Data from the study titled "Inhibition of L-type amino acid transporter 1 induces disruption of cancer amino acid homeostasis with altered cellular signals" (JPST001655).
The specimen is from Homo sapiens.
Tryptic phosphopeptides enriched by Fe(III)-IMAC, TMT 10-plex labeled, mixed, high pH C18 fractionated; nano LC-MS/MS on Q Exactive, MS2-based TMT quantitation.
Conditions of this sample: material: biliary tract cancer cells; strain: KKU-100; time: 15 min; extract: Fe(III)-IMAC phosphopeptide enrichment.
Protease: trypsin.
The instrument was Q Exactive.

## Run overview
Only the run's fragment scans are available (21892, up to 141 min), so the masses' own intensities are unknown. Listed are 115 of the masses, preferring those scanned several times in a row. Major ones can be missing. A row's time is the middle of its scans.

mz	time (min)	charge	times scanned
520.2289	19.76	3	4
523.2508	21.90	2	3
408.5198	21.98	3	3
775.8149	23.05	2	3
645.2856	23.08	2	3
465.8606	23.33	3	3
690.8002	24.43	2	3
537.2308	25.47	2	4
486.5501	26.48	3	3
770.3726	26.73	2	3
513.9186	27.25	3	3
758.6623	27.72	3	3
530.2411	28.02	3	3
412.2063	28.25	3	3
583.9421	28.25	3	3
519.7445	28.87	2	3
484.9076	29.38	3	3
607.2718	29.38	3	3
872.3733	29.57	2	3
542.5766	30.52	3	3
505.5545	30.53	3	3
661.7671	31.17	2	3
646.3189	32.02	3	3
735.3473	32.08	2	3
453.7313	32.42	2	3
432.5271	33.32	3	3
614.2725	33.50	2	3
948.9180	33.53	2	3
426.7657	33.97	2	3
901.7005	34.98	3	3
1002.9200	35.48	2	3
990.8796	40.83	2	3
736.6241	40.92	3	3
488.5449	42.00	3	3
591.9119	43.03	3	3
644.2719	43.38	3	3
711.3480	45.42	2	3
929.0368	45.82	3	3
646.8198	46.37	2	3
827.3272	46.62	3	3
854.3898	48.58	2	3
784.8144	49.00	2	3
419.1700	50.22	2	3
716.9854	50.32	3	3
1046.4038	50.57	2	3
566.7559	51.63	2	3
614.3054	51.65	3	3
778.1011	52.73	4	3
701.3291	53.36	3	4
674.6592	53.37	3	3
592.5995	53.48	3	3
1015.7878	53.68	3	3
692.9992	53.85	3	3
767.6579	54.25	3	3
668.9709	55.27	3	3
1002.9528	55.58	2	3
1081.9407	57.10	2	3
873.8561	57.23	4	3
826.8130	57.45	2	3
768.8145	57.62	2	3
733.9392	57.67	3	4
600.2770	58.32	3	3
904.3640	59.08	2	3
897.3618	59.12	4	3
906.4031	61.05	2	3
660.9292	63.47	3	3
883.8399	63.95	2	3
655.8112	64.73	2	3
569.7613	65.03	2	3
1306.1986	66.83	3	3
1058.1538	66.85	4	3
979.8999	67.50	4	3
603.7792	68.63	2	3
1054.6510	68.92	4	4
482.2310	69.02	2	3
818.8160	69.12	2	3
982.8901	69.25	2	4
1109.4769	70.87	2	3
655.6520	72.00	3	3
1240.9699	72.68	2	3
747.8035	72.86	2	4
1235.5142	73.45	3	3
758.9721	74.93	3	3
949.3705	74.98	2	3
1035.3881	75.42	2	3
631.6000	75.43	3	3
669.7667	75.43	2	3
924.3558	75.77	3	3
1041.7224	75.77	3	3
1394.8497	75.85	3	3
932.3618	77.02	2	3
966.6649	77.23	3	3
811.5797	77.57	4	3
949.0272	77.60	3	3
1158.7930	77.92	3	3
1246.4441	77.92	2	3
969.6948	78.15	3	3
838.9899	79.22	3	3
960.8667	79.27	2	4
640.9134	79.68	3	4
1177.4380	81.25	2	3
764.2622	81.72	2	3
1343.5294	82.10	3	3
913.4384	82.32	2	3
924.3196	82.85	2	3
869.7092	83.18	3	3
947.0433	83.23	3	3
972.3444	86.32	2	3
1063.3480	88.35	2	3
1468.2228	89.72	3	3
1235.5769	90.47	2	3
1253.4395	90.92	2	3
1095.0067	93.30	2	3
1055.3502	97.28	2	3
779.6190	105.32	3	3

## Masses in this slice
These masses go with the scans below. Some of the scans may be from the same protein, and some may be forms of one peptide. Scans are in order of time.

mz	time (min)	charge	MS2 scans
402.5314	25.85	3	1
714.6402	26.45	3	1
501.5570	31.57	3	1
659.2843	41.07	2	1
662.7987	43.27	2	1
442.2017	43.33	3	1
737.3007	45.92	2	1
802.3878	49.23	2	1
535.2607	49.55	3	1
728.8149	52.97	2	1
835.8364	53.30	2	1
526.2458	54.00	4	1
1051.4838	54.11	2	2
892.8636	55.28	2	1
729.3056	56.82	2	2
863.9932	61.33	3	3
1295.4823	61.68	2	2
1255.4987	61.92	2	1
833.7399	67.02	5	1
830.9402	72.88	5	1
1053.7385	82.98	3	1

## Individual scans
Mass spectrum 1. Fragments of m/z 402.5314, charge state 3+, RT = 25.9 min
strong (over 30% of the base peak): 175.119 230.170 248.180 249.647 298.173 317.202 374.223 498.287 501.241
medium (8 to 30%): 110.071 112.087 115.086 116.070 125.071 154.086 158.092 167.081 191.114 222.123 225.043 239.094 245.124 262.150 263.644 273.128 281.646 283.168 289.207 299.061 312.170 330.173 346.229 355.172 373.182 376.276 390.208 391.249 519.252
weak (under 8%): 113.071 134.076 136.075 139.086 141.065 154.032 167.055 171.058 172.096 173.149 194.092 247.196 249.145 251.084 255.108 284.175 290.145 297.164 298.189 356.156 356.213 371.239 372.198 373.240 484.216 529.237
Peptide: unassigned

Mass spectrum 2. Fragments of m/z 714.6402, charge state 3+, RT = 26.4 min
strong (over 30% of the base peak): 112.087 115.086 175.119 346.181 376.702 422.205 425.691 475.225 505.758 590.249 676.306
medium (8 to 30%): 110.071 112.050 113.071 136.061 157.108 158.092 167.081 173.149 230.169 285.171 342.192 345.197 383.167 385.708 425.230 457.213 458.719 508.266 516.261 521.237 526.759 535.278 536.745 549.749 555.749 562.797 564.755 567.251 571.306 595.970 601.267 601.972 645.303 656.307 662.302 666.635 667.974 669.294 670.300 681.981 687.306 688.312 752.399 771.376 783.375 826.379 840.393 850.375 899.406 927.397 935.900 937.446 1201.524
Peptide: [TMT6plex]-DGNERDSS[Phospho]EPRDEGGGR (weak); or [TMT6plex]-DGNERDS[Phospho]SEPRDEGGGR (weak)
Protein: CXXC-type zinc finger protein 1 (CXXC1, Q9P0U4)
Peak labels, assuming the first: 112.087 is imm R-NH3, 157.108 is y1-H2O, 158.092 is y1-NH3, 175.119 is y1, 230.169 is whole tag, 345.197 is b1, 346.181 is y4, 422.205 is y8²⁺, 457.213 is y5-H2O, 458.719 is b6²⁺, 475.225 is y5, 516.261 is b3, 521.237 is y10-H3PO4²⁺, 536.745 is b8-H3PO4²⁺, 564.755 is y11-H3PO4²⁺, 590.249 is y6, 601.267 is b9-H3PO4²⁺, 645.303 is b4, 681.981 is p-H3PO4³⁺, 826.379 is y8-NH3, 850.375 is y16-H3PO4²⁺, 899.406 is b6-NH3, 1201.524 is b9-H3PO4

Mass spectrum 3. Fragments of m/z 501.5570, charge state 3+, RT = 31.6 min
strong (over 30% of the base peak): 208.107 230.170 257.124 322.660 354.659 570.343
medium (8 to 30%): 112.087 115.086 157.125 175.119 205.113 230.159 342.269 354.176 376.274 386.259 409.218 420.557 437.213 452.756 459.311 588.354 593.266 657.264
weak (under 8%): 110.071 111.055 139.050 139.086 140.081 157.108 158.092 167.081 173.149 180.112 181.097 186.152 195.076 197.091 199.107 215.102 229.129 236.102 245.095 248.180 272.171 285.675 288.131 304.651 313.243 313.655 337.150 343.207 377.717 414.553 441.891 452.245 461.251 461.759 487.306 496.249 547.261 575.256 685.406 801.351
Peptide: unassigned

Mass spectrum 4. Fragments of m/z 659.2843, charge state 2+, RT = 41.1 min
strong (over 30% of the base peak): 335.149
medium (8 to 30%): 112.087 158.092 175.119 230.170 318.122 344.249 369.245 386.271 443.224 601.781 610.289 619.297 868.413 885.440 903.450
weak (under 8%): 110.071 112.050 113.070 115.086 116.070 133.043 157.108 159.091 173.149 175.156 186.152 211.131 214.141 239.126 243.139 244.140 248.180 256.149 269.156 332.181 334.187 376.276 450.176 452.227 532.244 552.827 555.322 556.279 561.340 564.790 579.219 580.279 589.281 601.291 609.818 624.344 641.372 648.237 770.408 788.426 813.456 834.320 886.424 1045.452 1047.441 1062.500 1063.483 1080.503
Peptide: [TMT6plex]-RWS[Phospho]EDC[Carbamidomethyl]R (very strong)
Protein: ETS domain-containing transcription factor ERF (ERF, P50548)
Peak labels: 112.087 is imm R-NH3, 133.043 is imm C(cam), 157.108 is y1-H2O, 158.092 is y1-NH3, 159.091 is imm W, 175.119 is y1, 230.170 is whole tag, 318.122 is y2-NH3, 335.149 is y2, 386.271 is b1, 443.224 is b5-H3PO4²⁺, 450.176 is y3, 555.322 is b2-NH3, 579.219 is y4, 610.289 is p-H3PO4²⁺, 641.372 is b3-H3PO4, 648.237 is y5-H3PO4, 770.408 is b4-H3PO4, 834.320 is y6-H3PO4, 885.440 is b5-H3PO4

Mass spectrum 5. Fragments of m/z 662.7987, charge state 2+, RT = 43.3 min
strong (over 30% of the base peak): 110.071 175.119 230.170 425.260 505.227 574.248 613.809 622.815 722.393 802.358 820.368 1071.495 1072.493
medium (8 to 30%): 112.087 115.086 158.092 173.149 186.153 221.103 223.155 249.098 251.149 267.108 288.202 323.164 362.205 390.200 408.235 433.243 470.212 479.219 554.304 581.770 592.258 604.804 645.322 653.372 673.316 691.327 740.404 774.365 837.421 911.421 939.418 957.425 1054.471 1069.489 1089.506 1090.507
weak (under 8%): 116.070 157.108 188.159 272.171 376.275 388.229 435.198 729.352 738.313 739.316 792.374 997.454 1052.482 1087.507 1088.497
Peptide: [TMT6plex]-C[Carbamidomethyl]DS[Phospho]VEHLR (very strong)
Protein: SH3 domain-binding protein 5-like (SH3BP5L, Q7L8J4)
Peak labels: 110.071 is imm H, 112.087 is imm R-NH3, 157.108 is y1-H2O, 158.092 is y1-NH3, 175.119 is y1, 223.155 is int(HL-CO), 230.170 is whole tag, 249.098 is int(EH-H2O), 251.149 is int(HL), 267.108 is int(EH), 288.202 is y2, 362.205 is a1, 390.200 is b1, 408.235 is y3-NH3, 425.260 is y3, 470.212 is b6-H3PO4²⁺, 505.227 is b2, 554.304 is y4, 574.248 is b3-H3PO4, 613.809 is p-H3PO4²⁺, 653.372 is y5, 673.316 is b4-H3PO4, 722.393 is y6-H3PO4, 802.358 is b5-H3PO4, 820.368 is y6, 837.421 is y7-H3PO4, 939.418 is b6-H3PO4

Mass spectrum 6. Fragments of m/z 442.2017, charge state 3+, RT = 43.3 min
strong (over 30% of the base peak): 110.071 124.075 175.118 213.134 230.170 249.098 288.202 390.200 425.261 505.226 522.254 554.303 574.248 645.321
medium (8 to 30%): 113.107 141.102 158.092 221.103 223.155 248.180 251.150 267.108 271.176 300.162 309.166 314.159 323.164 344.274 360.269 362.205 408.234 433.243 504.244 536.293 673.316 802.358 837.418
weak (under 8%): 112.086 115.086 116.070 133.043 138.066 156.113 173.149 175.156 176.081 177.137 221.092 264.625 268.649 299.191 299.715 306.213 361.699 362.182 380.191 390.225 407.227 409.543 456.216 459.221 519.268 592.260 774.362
The same neutral mass as scan 5, at another charge and at about the same time. Shared peaks include that scan's b1, b2, y1, y2, y3 and y4.
Peptide: [TMT6plex]-C[Carbamidomethyl]DS[Phospho]VEHLR (very strong)
Protein: SH3 domain-binding protein 5-like (SH3BP5L, Q7L8J4)
Peak labels: 110.071 is imm H, 112.086 is imm R-NH3, 133.043 is imm C(cam), 158.092 is y1-NH3, 175.118 is y1, 213.134 is y3²⁺, 223.155 is int(HL-CO), 230.170 is whole tag, 249.098 is int(EH-H2O), 251.150 is int(HL), 267.108 is int(EH), 268.649 is y4-H2O²⁺, 271.176 is y2-NH3, 288.202 is y2, 361.699 is y6-H3PO4²⁺, 362.182 is int(EHL-H2O), 362.205 is a1, 380.191 is int(EHL), 390.200 is b1, 408.234 is y3-NH3, 409.543 is p-H3PO4³⁺, 425.261 is y3, 505.226 is b2, 536.293 is y4-H2O, 554.303 is y4, 574.248 is b3-H3PO4, 673.316 is b4-H3PO4, 802.358 is b5-H3PO4, 837.418 is y7-H3PO4

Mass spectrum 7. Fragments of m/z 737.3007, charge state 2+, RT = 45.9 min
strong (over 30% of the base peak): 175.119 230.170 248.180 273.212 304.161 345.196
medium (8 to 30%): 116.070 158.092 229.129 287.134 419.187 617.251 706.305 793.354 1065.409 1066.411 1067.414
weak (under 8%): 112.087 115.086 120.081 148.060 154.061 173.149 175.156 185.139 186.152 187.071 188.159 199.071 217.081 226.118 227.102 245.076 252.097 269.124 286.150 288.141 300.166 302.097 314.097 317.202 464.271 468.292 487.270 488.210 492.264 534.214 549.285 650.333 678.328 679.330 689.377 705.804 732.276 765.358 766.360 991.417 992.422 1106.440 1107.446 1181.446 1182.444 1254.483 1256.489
Peptide: [TMT6plex]-N[Deamidated]FGEDM[Oxidation]DDER (very strong)
Protein: Polyadenylate-binding protein 1 (PABPC1, P11940) (or a close relative)
Peak labels: 112.087 is imm R-NH3, 120.081 is imm F, 158.092 is y1-NH3, 175.119 is y1, 187.071 is int(GE), 217.081 is int(ED-CO), 230.170 is whole tag, 245.076 is int(ED), 286.150 is y2-H2O, 287.134 is y2-NH3, 302.097 is int(GED), 304.161 is y2, 317.202 is a1, 345.196 is b1, 419.187 is y3, 464.271 is a2, 492.264 is b2, 534.214 is y4, 549.285 is b3, 617.251 is y5-CH4SO, 650.333 is a4, 678.328 is b4, 732.276 is y6-CH4SO, 765.358 is a5, 793.354 is b5, 991.417 is b7-CH4SO, 992.422 is b7-CH4SO M+1, 1065.409 is y9-CH4SO, 1106.440 is b8-CH4SO

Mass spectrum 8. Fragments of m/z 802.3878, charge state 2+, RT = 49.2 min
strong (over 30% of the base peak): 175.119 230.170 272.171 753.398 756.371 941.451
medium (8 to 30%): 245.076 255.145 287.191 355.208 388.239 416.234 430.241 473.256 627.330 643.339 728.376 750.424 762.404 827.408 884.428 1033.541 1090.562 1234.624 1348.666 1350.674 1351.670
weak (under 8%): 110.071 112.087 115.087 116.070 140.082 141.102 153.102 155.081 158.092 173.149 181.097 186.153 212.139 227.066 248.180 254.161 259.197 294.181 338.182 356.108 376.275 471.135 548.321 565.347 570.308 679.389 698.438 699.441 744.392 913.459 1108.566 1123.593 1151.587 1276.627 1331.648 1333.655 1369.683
Peptide: [TMT6plex]-GEGPGEAGGPLT[Phospho]PR (very strong)
Protein: ETS domain-containing transcription factor ERF (ERF, P50548)
Peak labels: 112.087 is imm R-NH3, 155.081 is int(GP), 158.092 is y1-NH3, 175.119 is y1, 230.170 is whole tag, 254.161 is y2-H2O, 255.145 is y2-NH3, 259.197 is a1, 272.171 is y2, 287.191 is b1, 355.208 is y3-H3PO4, 388.239 is a2, 416.234 is b2, 473.256 is b3, 565.347 is y5-H3PO4, 570.308 is b4, 627.330 is b5, 679.389 is y7-H3PO4, 728.376 is a6, 750.424 is y8-H3PO4, 753.398 is p-H3PO4²⁺, 756.371 is b6, 827.408 is b7, 884.428 is b8, 913.459 is a9, 941.451 is b9, 1033.541 is y11-H3PO4, 1090.562 is y12-H3PO4, 1123.593 is a11, 1151.587 is b11, 1234.624 is b12-H3PO4

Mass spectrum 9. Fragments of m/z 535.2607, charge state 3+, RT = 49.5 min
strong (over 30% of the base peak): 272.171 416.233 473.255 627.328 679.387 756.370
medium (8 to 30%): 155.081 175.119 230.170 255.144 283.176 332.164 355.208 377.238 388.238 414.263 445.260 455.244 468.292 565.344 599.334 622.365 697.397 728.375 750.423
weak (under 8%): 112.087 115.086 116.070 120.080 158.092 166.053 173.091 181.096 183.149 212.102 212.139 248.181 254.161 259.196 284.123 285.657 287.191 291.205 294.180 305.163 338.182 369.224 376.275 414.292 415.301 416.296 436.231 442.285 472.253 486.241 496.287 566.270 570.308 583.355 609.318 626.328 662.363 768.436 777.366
Same neutral mass as scan 8, in a different charge state and at about the same time. The peaks in common include scan 8's b1, b2, b3, b4, b5, b6, y1 and y2.
Peptide: [TMT6plex]-GEGPGEAGGPLT[Phospho]PR (very strong)
Protein: ETS domain-containing transcription factor ERF (ERF, P50548)
Peak labels: 112.087 is imm R-NH3, 155.081 is int(GP), 158.092 is y1-NH3, 175.119 is y1, 212.102 is int(GPG), 230.170 is whole tag, 254.161 is y2-H2O, 255.144 is y2-NH3, 259.196 is a1, 272.171 is y2, 283.176 is y5-H3PO4²⁺, 284.123 is int(EGP), 287.191 is b1, 332.164 is y5²⁺, 355.208 is y3-H3PO4, 388.238 is a2, 416.233 is b2, 445.260 is a3, 455.244 is b3-H2O, 468.292 is y4-H3PO4, 473.255 is b3, 565.344 is y5-H3PO4, 566.270 is y4, 570.308 is b4, 599.334 is a5, 609.318 is b5-H2O, 622.365 is y6-H3PO4, 627.328 is b5, 679.387 is y7-H3PO4, 728.375 is a6, 750.423 is y8-H3PO4, 756.370 is b6, 777.366 is y7

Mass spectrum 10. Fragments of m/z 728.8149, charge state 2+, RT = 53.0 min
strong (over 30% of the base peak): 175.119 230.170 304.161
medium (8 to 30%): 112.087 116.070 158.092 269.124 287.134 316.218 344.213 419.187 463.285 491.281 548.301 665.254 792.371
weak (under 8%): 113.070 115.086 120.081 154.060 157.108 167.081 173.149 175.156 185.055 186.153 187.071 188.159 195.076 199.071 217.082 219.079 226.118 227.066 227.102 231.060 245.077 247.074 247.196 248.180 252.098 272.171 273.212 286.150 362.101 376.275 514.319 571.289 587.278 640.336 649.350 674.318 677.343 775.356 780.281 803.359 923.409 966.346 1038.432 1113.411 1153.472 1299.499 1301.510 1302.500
Against scan 7, the neutral mass is about 16.97 Da lighter. Recurring here: scan 7's y1, y2 and y3.
Peptide: [TMT6plex]-NFGEDMDDER (very strong)
Protein: Polyadenylate-binding protein 1 (PABPC1, P11940) (or a close relative)
Peak labels: 112.087 is imm R-NH3, 120.081 is imm F, 157.108 is y1-H2O, 158.092 is y1-NH3, 175.119 is y1, 187.071 is int(GE), 217.082 is int(ED-CO), 219.079 is int(DM-CO), 227.066 is int(ED-H2O), 230.170 is whole tag, 231.060 is int(DD), 245.077 is int(ED), 247.074 is int(DM), 286.150 is y2-H2O, 287.134 is y2-NH3, 304.161 is y2, 316.218 is a1, 344.213 is b1, 362.101 is int(DMD), 419.187 is y3, 463.285 is a2, 491.281 is b2, 548.301 is b3, 649.350 is a4, 665.254 is y5, 677.343 is b4, 780.281 is y6, 792.371 is b5, 923.409 is b6, 966.346 is y8, 1038.432 is b7, 1113.411 is y9, 1153.472 is b8

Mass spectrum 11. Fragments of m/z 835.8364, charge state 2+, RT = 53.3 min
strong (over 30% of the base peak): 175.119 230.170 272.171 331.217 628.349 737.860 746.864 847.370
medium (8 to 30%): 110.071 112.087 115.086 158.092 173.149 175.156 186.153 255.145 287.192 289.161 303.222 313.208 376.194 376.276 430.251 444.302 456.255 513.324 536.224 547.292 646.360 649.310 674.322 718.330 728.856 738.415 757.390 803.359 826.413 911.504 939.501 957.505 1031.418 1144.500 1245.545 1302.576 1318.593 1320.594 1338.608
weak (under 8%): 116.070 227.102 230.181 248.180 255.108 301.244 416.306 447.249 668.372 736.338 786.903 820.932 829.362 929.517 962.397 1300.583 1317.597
Peptide: [TMT6plex]-TLS[Phospho]DES[Phospho]IC[Carbamidomethyl]SNR (very strong)
Protein: Signal-induced proliferation-associated 1-like protein 2 (SIPA1L2, Q9P2F8)
Peak labels: 112.087 is imm R-NH3, 158.092 is y1-NH3, 175.119 is y1, 230.170 is whole tag, 289.161 is y2, 303.222 is a1, 331.217 is b1, 376.194 is y3, 416.306 is a2, 444.302 is b2, 513.324 is b3-H3PO4, 536.224 is y4, 628.349 is b4-H3PO4, 649.310 is y5, 718.330 is y6-H3PO4, 757.390 is b5-H3PO4, 847.370 is y7-H3PO4, 962.397 is y8-H3PO4

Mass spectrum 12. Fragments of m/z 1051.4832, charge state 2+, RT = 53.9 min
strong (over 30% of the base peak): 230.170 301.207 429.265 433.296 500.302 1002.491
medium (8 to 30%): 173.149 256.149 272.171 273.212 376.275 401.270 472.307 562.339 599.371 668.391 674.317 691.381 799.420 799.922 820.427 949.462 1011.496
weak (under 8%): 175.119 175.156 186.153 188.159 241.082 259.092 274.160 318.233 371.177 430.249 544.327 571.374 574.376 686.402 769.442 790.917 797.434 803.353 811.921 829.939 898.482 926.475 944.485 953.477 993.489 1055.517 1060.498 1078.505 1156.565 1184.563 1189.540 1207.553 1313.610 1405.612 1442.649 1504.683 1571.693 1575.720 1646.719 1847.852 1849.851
Peptide: [TMT6plex]-AQAVS[Phospho]EEEEEEEGK[TMT6plex] (very strong)
Protein: ATP-dependent RNA helicase DDX24 (DDX24, Q9GZR7)
Peak labels: 230.170 is whole tag, 241.082 is int(EE-H2O), 259.092 is int(EE), 273.212 is a1, 301.207 is b1, 376.275 is y1, 401.270 is a2, 429.265 is b2, 433.296 is y2, 472.307 is a3, 500.302 is b3, 544.327 is y3-H2O, 562.339 is y3, 571.374 is a4, 599.371 is b4, 668.391 is b5-H3PO4, 691.381 is y4, 797.434 is b6-H3PO4, 820.427 is y5, 926.475 is b7-H3PO4, 949.462 is y6, 1002.491 is p-H3PO4²⁺, 1055.517 is b8-H3PO4, 1060.498 is y7-H2O, 1078.505 is y7, 1184.563 is b9-H3PO4, 1189.540 is y8-H2O, 1207.553 is y8, 1313.610 is b10-H3PO4, 1405.612 is y10-H3PO4, 1442.649 is b11-H3PO4, 1504.683 is y11-H3PO4, 1571.693 is b12-H3PO4, 1575.720 is y12-H3PO4

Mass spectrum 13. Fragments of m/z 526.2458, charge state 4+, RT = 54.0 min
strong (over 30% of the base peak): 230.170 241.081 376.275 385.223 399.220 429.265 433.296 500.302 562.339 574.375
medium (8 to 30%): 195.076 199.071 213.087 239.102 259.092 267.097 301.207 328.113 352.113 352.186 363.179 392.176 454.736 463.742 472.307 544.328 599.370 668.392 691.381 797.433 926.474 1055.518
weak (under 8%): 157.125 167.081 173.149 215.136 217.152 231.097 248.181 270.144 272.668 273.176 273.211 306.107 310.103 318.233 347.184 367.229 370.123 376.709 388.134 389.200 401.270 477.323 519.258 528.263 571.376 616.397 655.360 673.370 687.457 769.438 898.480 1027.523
Same neutral mass as scan 12, in a different charge state and at about the same time. The peaks in common include scan 12's b1, b2, b3, b4, y1, y2, y3 and y4.
Peptide: [TMT6plex]-AQAVS[Phospho]EEEEEEEGK[TMT6plex] (very strong)
Protein: ATP-dependent RNA helicase DDX24 (DDX24, Q9GZR7)
Peak labels: 217.152 is y2²⁺, 230.170 is whole tag, 231.097 is int(EE-CO), 241.081 is int(EE-H2O), 259.092 is int(EE), 272.668 is y3-H2O²⁺, 273.211 is a1, 301.207 is b1, 370.123 is int(EEE-H2O), 376.275 is y1, 388.134 is int(EEE), 401.270 is a2, 429.265 is b2, 433.296 is y2, 472.307 is a3, 500.302 is b3, 544.328 is y3-H2O, 562.339 is y3, 571.376 is a4, 599.370 is b4, 668.392 is b5-H3PO4, 673.370 is y4-H2O, 691.381 is y4, 797.433 is b6-H3PO4, 926.474 is b7-H3PO4, 1055.518 is b8-H3PO4

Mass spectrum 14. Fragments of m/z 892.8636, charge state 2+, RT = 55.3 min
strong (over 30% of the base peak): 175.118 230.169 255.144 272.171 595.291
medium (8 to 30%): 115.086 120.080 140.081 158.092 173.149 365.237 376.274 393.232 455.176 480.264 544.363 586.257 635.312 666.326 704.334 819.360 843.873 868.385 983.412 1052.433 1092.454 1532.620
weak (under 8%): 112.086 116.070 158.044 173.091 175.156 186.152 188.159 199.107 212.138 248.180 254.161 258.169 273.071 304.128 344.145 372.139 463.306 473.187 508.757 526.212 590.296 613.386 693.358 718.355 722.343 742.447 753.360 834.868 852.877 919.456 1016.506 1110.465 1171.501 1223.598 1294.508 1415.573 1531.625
Peptide: [TMT6plex]-YSDASDDS[Phospho]FSEPR (strong)
Protein: CTP synthase 2 (CTPS2, Q9NRF8)
Peak labels: 112.086 is imm R-NH3, 120.080 is imm F, 158.092 is y1-NH3, 175.118 is y1, 230.169 is whole tag, 254.161 is y2-H2O, 255.144 is y2-NH3, 272.171 is y2, 365.237 is a1, 393.232 is b1, 480.264 is b2, 595.291 is b3, 635.312 is y5, 666.326 is b4, 704.334 is y6-H3PO4, 753.360 is b5, 819.360 is y7-H3PO4, 843.873 is p-H3PO4²⁺, 868.385 is b6, 983.412 is b7, 1052.433 is b8-H3PO4, 1092.454 is y10-H3PO4, 1294.508 is y12-H3PO4, 1415.573 is b11-H3PO4

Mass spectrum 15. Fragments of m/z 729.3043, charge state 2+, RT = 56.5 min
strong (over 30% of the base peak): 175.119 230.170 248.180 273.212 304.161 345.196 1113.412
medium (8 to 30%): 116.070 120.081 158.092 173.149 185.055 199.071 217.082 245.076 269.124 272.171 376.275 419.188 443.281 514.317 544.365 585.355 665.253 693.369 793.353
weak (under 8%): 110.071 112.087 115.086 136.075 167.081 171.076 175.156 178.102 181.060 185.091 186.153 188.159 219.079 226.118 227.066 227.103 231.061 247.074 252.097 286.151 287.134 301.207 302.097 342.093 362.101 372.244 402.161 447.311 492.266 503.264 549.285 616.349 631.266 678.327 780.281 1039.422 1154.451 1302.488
Compared with scan 10, the neutral mass is about 0.98 Da heavier. Recurring here: that scan's y1, y2, y3, y5, y6 and y9. Moved by the same mass: that scan's b1 to 345.196, b2 to 492.266, b3 to 549.285, b4 to 678.327, b5 to 793.353.
Peptide: [TMT6plex]-N[Deamidated]FGEDMDDER (very strong)
Protein: Polyadenylate-binding protein 1 (PABPC1, P11940) (or a close relative)
Peak labels: 112.087 is imm R-NH3, 120.081 is imm F, 158.092 is y1-NH3, 175.119 is y1, 217.082 is int(ED-CO), 219.079 is int(DM-CO), 227.066 is int(ED-H2O), 230.170 is whole tag, 231.061 is int(DD), 245.076 is int(ED), 247.074 is int(DM), 286.151 is y2-H2O, 287.134 is y2-NH3, 302.097 is int(GED), 304.161 is y2, 345.196 is b1, 362.101 is int(DMD), 402.161 is y3-NH3, 419.188 is y3, 492.266 is b2, 549.285 is b3, 665.253 is y5, 678.327 is b4, 780.281 is y6, 793.353 is b5, 1039.422 is b7, 1113.412 is y9, 1154.451 is b8

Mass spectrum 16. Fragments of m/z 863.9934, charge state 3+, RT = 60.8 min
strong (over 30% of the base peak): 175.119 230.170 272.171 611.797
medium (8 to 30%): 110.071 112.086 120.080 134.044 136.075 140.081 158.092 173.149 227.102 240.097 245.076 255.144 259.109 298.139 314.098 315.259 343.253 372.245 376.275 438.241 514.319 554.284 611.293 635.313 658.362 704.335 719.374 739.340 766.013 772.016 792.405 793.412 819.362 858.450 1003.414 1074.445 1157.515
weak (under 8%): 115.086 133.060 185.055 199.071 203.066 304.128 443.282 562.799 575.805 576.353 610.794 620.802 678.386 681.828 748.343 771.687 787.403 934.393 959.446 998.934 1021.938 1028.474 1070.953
Against scan 14, this peptide measures about 805.25 Da heavier. Recurring here: that scan's y1, y2 and y5.
Peptide: [TMT6plex]-LSSSDRYS[Phospho]DAS[Phospho]DDS[Phospho]FSEPR (strong)
Protein: CTP synthase 2 (CTPS2, Q9NRF8)
Peak labels: 112.086 is imm R-NH3, 120.080 is imm F, 136.075 is imm Y, 158.092 is y1-NH3, 175.119 is y1, 185.055 is int(SD-H2O), 203.066 is int(SD), 227.102 is int(EP), 230.170 is whole tag, 255.144 is y2-NH3, 272.171 is y2, 315.259 is a1, 343.253 is b1, 438.241 is b6²⁺, 554.284 is b8-H3PO4²⁺, 611.797 is b9-H3PO4²⁺, 635.313 is y5, 704.335 is y6-H3PO4, 719.374 is b5, 819.362 is y7-H3PO4, 858.450 is b6-NH3, 934.393 is y8-H3PO4

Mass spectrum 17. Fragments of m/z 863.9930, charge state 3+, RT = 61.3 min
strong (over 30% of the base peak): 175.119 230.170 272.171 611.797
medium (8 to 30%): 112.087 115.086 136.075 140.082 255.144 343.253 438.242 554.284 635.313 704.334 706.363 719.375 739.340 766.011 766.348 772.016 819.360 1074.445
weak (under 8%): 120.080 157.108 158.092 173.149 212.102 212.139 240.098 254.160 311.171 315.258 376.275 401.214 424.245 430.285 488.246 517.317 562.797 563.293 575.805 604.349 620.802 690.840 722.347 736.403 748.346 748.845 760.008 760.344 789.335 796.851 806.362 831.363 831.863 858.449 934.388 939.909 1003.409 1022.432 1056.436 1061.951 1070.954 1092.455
Peptide: not identified

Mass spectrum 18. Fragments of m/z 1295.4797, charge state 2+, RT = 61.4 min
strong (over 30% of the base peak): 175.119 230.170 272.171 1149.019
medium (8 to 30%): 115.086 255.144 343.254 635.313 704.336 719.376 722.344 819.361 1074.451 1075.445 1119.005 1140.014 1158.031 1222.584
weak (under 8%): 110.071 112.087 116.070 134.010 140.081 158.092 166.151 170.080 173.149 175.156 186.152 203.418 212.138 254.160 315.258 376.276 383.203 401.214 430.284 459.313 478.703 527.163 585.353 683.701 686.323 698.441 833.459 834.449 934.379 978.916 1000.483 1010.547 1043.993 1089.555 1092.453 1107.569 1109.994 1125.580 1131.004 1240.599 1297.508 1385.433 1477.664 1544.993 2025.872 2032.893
The same neutral mass as scan 16, at another charge. Recurring here: scan 16's b1, b5, y1, y2 and y5.
Peptide: [TMT6plex]-LSSSDRYS[Phospho]DAS[Phospho]DDS[Phospho]FSEPR (strong)
Protein: CTP synthase 2 (CTPS2, Q9NRF8)
Peak labels: 112.087 is imm R-NH3, 158.092 is y1-NH3, 175.119 is y1, 230.170 is whole tag, 254.160 is y2-H2O, 255.144 is y2-NH3, 272.171 is y2, 315.258 is a1, 343.254 is b1, 383.203 is y3-H2O, 401.214 is y3, 430.284 is b2, 635.313 is y5, 704.336 is y6-H3PO4, 719.376 is b5, 819.361 is y7-H3PO4, 934.379 is y8-H3PO4, 1107.569 is b8-H3PO4, 1222.584 is b9-H3PO4, 1385.433 is y11

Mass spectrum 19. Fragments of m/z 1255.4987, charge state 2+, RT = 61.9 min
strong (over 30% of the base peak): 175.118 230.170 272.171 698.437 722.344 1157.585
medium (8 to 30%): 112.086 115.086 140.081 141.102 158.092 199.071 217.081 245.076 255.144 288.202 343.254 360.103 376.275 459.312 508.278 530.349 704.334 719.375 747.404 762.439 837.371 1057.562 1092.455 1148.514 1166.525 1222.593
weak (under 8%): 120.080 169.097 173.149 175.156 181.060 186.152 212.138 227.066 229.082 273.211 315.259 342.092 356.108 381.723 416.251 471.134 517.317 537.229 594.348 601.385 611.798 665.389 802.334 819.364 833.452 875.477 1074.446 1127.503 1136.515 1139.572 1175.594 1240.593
Relative to scan 18, the neutral mass is about 79.96 Da lighter. Recurring here: scan 18's b1, b5, y1 and y2.
Peptide: [TMT6plex]-LSSSDRYS[Phospho]DAS[Phospho]DDSFSEPR (very strong)
Protein: CTP synthase 2 (CTPS2, Q9NRF8)
Peak labels: 112.086 is imm R-NH3, 120.080 is imm F, 158.092 is y1-NH3, 175.118 is y1, 230.170 is whole tag, 255.144 is y2-NH3, 272.171 is y2, 315.259 is a1, 343.254 is b1, 517.317 is b3, 611.798 is b9-H3PO4²⁺, 704.334 is y6-H2O, 719.375 is b5, 722.344 is y6, 819.364 is y7-H2O, 837.371 is y7, 875.477 is b6, 1092.455 is y10-H3PO4, 1222.593 is b9-H3PO4

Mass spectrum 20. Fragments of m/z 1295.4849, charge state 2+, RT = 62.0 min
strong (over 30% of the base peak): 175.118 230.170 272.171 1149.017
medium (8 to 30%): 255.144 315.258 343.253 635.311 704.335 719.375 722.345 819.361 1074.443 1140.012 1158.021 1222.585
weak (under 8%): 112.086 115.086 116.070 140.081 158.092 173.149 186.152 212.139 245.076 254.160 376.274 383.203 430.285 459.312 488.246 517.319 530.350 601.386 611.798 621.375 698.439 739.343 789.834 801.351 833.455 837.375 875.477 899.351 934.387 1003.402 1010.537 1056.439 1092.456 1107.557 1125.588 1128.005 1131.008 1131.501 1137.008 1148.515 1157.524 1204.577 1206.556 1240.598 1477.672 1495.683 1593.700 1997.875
The same neutral mass as scan 16, at another charge. The peaks in common include that scan's b1, b5, y1, y2 and y5.
Peptide: [TMT6plex]-LSSSDRYS[Phospho]DAS[Phospho]DDS[Phospho]FSEPR (strong)
Protein: CTP synthase 2 (CTPS2, Q9NRF8)
Peak labels: 112.086 is imm R-NH3, 158.092 is y1-NH3, 175.118 is y1, 230.170 is whole tag, 254.160 is y2-H2O, 255.144 is y2-NH3, 272.171 is y2, 315.258 is a1, 343.253 is b1, 383.203 is y3-H2O, 430.285 is b2, 488.246 is y4, 517.319 is b3, 611.798 is b9-H3PO4²⁺, 635.311 is y5, 704.335 is y6-H3PO4, 719.375 is b5, 819.361 is y7-H3PO4, 875.477 is b6, 934.387 is y8-H3PO4, 1107.557 is b8-H3PO4, 1222.585 is b9-H3PO4

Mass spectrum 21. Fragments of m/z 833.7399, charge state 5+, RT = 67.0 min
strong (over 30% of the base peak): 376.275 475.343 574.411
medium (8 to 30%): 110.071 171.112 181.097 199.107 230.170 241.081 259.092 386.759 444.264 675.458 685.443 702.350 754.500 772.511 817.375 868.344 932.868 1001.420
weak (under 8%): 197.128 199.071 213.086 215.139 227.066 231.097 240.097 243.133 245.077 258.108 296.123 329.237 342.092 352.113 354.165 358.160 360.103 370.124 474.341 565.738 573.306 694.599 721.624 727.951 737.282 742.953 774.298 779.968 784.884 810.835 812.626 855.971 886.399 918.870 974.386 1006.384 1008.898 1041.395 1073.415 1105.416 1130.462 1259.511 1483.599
Peptide: [TMT6plex]-VDEEDS[Phospho]DEESHHDEM[Oxidation]S[Phospho]EQEEELEDDPTVVK[TMT6plex] (very strong)
Protein: Mitochondrial transcription rescue factor 1 (MTRES1, Q9P0P8)
Peak labels: 110.071 is imm H, 171.112 is int(PT-CO), 181.097 is int(PT-H2O), 199.107 is int(PT), 213.086 is int(DP), 215.139 is int(EL-CO), 227.066 is int(DE-H2O), 230.170 is whole tag, 231.097 is int(EE-CO), 240.097 is int(EQ-H2O), 241.081 is int(EE-H2O), 243.133 is int(EL), 245.077 is int(DE), 258.108 is int(EQ), 259.092 is int(EE), 329.237 is b1, 342.092 is int(EDD-H2O), 358.160 is int(LED), 360.103 is int(EDD), 376.275 is y1, 386.759 is y5²⁺, 444.264 is b2, 475.343 is y2, 573.306 is b3, 574.411 is y3, 675.458 is y4, 702.350 is b4, 754.500 is y5-H2O, 772.511 is y5, 810.835 is b12-H3PO4²⁺, 817.375 is b5, 868.344 is b13-H3PO4²⁺, 886.399 is b6-H3PO4, 932.868 is b14-H3PO4²⁺, 1001.420 is b7-H3PO4, 1006.384 is b15-H3PO4²⁺, 1130.462 is b8-H3PO4, 1259.511 is b9-H3PO4, 1483.599 is b11-H3PO4

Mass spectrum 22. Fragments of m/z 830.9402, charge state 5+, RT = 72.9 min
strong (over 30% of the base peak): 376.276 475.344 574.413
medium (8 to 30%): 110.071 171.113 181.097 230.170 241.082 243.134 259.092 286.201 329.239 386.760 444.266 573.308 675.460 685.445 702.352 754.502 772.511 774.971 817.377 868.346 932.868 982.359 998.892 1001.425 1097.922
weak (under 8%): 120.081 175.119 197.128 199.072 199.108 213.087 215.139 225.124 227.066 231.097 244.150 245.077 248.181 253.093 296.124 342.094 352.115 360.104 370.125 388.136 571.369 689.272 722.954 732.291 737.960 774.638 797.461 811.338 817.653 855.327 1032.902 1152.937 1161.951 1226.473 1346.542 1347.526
Peptide: [TMT6plex]-VDEEDS[Phospho]DEESHHDEMS[Phospho]EQEEELEDDPTVVK[TMT6plex] as its M+2 isotope (moderate); or [TMT6plex]-VDEEDSDEES[Phospho]HHDEMS[Phospho]EQEEELEDDPTVVK[TMT6plex] as its M+2 isotope (very weak)
Protein: Mitochondrial transcription rescue factor 1 (MTRES1, Q9P0P8)
Peak labels, assuming the first: 110.071 is imm H, 171.113 is int(PT-CO), 181.097 is int(PT-H2O), 199.108 is int(PT), 213.087 is int(DP), 215.139 is int(EL-CO), 225.124 is int(EL-H2O), 227.066 is int(DE-H2O), 230.170 is whole tag, 231.097 is int(EE-CO), 241.082 is int(EE-H2O), 243.134 is int(EL), 245.077 is int(DE), 253.093 is int(HD), 259.092 is int(EE), 329.239 is b1, 342.094 is int(EDD-H2O), 360.104 is int(EDD), 370.125 is int(EEE-H2O), 376.276 is y1, 386.760 is y5²⁺, 388.136 is int(EEE), 444.266 is b2, 475.344 is y2, 573.308 is b3, 574.413 is y3, 675.460 is y4, 702.352 is b4, 754.502 is y5-H2O, 772.511 is y5, 817.377 is b5, 868.346 is b13-H3PO4²⁺, 932.868 is b14-H3PO4²⁺, 1001.425 is b7-H3PO4, 1346.542 is b10-H3PO4

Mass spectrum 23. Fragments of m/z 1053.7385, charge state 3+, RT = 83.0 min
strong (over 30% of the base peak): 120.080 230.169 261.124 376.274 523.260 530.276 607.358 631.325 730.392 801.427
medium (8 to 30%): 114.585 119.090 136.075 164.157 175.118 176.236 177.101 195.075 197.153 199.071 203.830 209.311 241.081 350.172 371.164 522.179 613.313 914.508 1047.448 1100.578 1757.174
Peptide: [TMT6plex]-GQDTVAIEGFT[Phospho]DEEDT[Phospho]ES[Phospho]GGEGQYR (moderate)
Protein: Glutamine and serine-rich protein 1 (QSER1, Q2KHR3), if the peptide is right
Peak labels: 120.080 is imm F, 136.075 is imm Y, 175.118 is y1, 230.169 is whole tag, 523.260 is y4, 530.276 is b3, 613.313 is b4-H2O, 631.325 is b4, 730.392 is b5, 801.427 is b6, 914.508 is b7, 1100.578 is b9

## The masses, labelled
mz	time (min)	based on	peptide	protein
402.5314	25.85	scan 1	unknown	-
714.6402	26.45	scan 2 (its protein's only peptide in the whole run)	[TMT6plex]-DGNERDSS[Phospho]EPRDEGGGR (site uncertain)	CXXC1 (rests on one peptide)
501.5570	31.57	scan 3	unknown	-
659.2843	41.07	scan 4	[TMT6plex]-RWS[Phospho]EDC[Carbamidomethyl]R	ERF
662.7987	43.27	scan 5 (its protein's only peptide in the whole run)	[TMT6plex]-C[Carbamidomethyl]DS[Phospho]VEHLR	SH3BP5L (rests on one peptide)
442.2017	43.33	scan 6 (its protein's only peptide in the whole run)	[TMT6plex]-C[Carbamidomethyl]DS[Phospho]VEHLR	SH3BP5L (rests on one peptide)
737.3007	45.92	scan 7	[TMT6plex]-N[Deamidated]FGEDM[Oxidation]DDER	PABPC1 (or a close relative)
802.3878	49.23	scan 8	[TMT6plex]-GEGPGEAGGPLT[Phospho]PR	ERF
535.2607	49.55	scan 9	[TMT6plex]-GEGPGEAGGPLT[Phospho]PR	ERF
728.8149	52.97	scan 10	[TMT6plex]-NFGEDMDDER	PABPC1 (or a close relative)
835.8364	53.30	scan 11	[TMT6plex]-TLS[Phospho]DES[Phospho]IC[Carbamidomethyl]SNR	SIPA1L2
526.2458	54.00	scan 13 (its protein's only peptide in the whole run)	[TMT6plex]-AQAVS[Phospho]EEEEEEEGK[TMT6plex]	DDX24 (rests on one peptide)
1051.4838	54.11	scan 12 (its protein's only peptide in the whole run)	[TMT6plex]-AQAVS[Phospho]EEEEEEEGK[TMT6plex]	DDX24 (rests on one peptide)
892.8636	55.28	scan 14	[TMT6plex]-YSDASDDS[Phospho]FSEPR	CTPS2
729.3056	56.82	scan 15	[TMT6plex]-N[Deamidated]FGEDMDDER	PABPC1 (or a close relative)
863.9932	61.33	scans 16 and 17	[TMT6plex]-LSSSDRYS[Phospho]DAS[Phospho]DDS[Phospho]FSEPR	CTPS2
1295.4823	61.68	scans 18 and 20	[TMT6plex]-LSSSDRYS[Phospho]DAS[Phospho]DDS[Phospho]FSEPR	CTPS2
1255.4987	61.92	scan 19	[TMT6plex]-LSSSDRYS[Phospho]DAS[Phospho]DDSFSEPR	CTPS2
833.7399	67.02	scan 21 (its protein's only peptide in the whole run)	[TMT6plex]-VDEEDS[Phospho]DEESHHDEM[Oxidation]S[Phospho]EQEEELEDDPTVVK[TMT6plex]	MTRES1 (rests on one peptide)
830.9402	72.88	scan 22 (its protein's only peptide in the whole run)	[TMT6plex]-VDEEDS[Phospho]DEESHHDEMS[Phospho]EQEEELEDDPTVVK[TMT6plex] as its M+2 isotope (site uncertain)	MTRES1 (rests on one peptide)
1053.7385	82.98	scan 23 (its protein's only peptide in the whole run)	[TMT6plex]-GQDTVAIEGFT[Phospho]DEEDT[Phospho]ES[Phospho]GGEGQYR (uncertain)	QSER1, if the peptide is right (rests on one peptide)

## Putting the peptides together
- Scans 4, 8 and 9: 2 peptides of ETS domain-containing transcription factor ERF (ERF, P50548). These scans cover residues 487-493 and 515-528 of its 548 residues.
- Scans 14, 16, 18, 19 and 20: 2 peptides of CTP synthase 2 (CTPS2, Q9NRF8). These scans cover residues 561-579 of its 586 residues.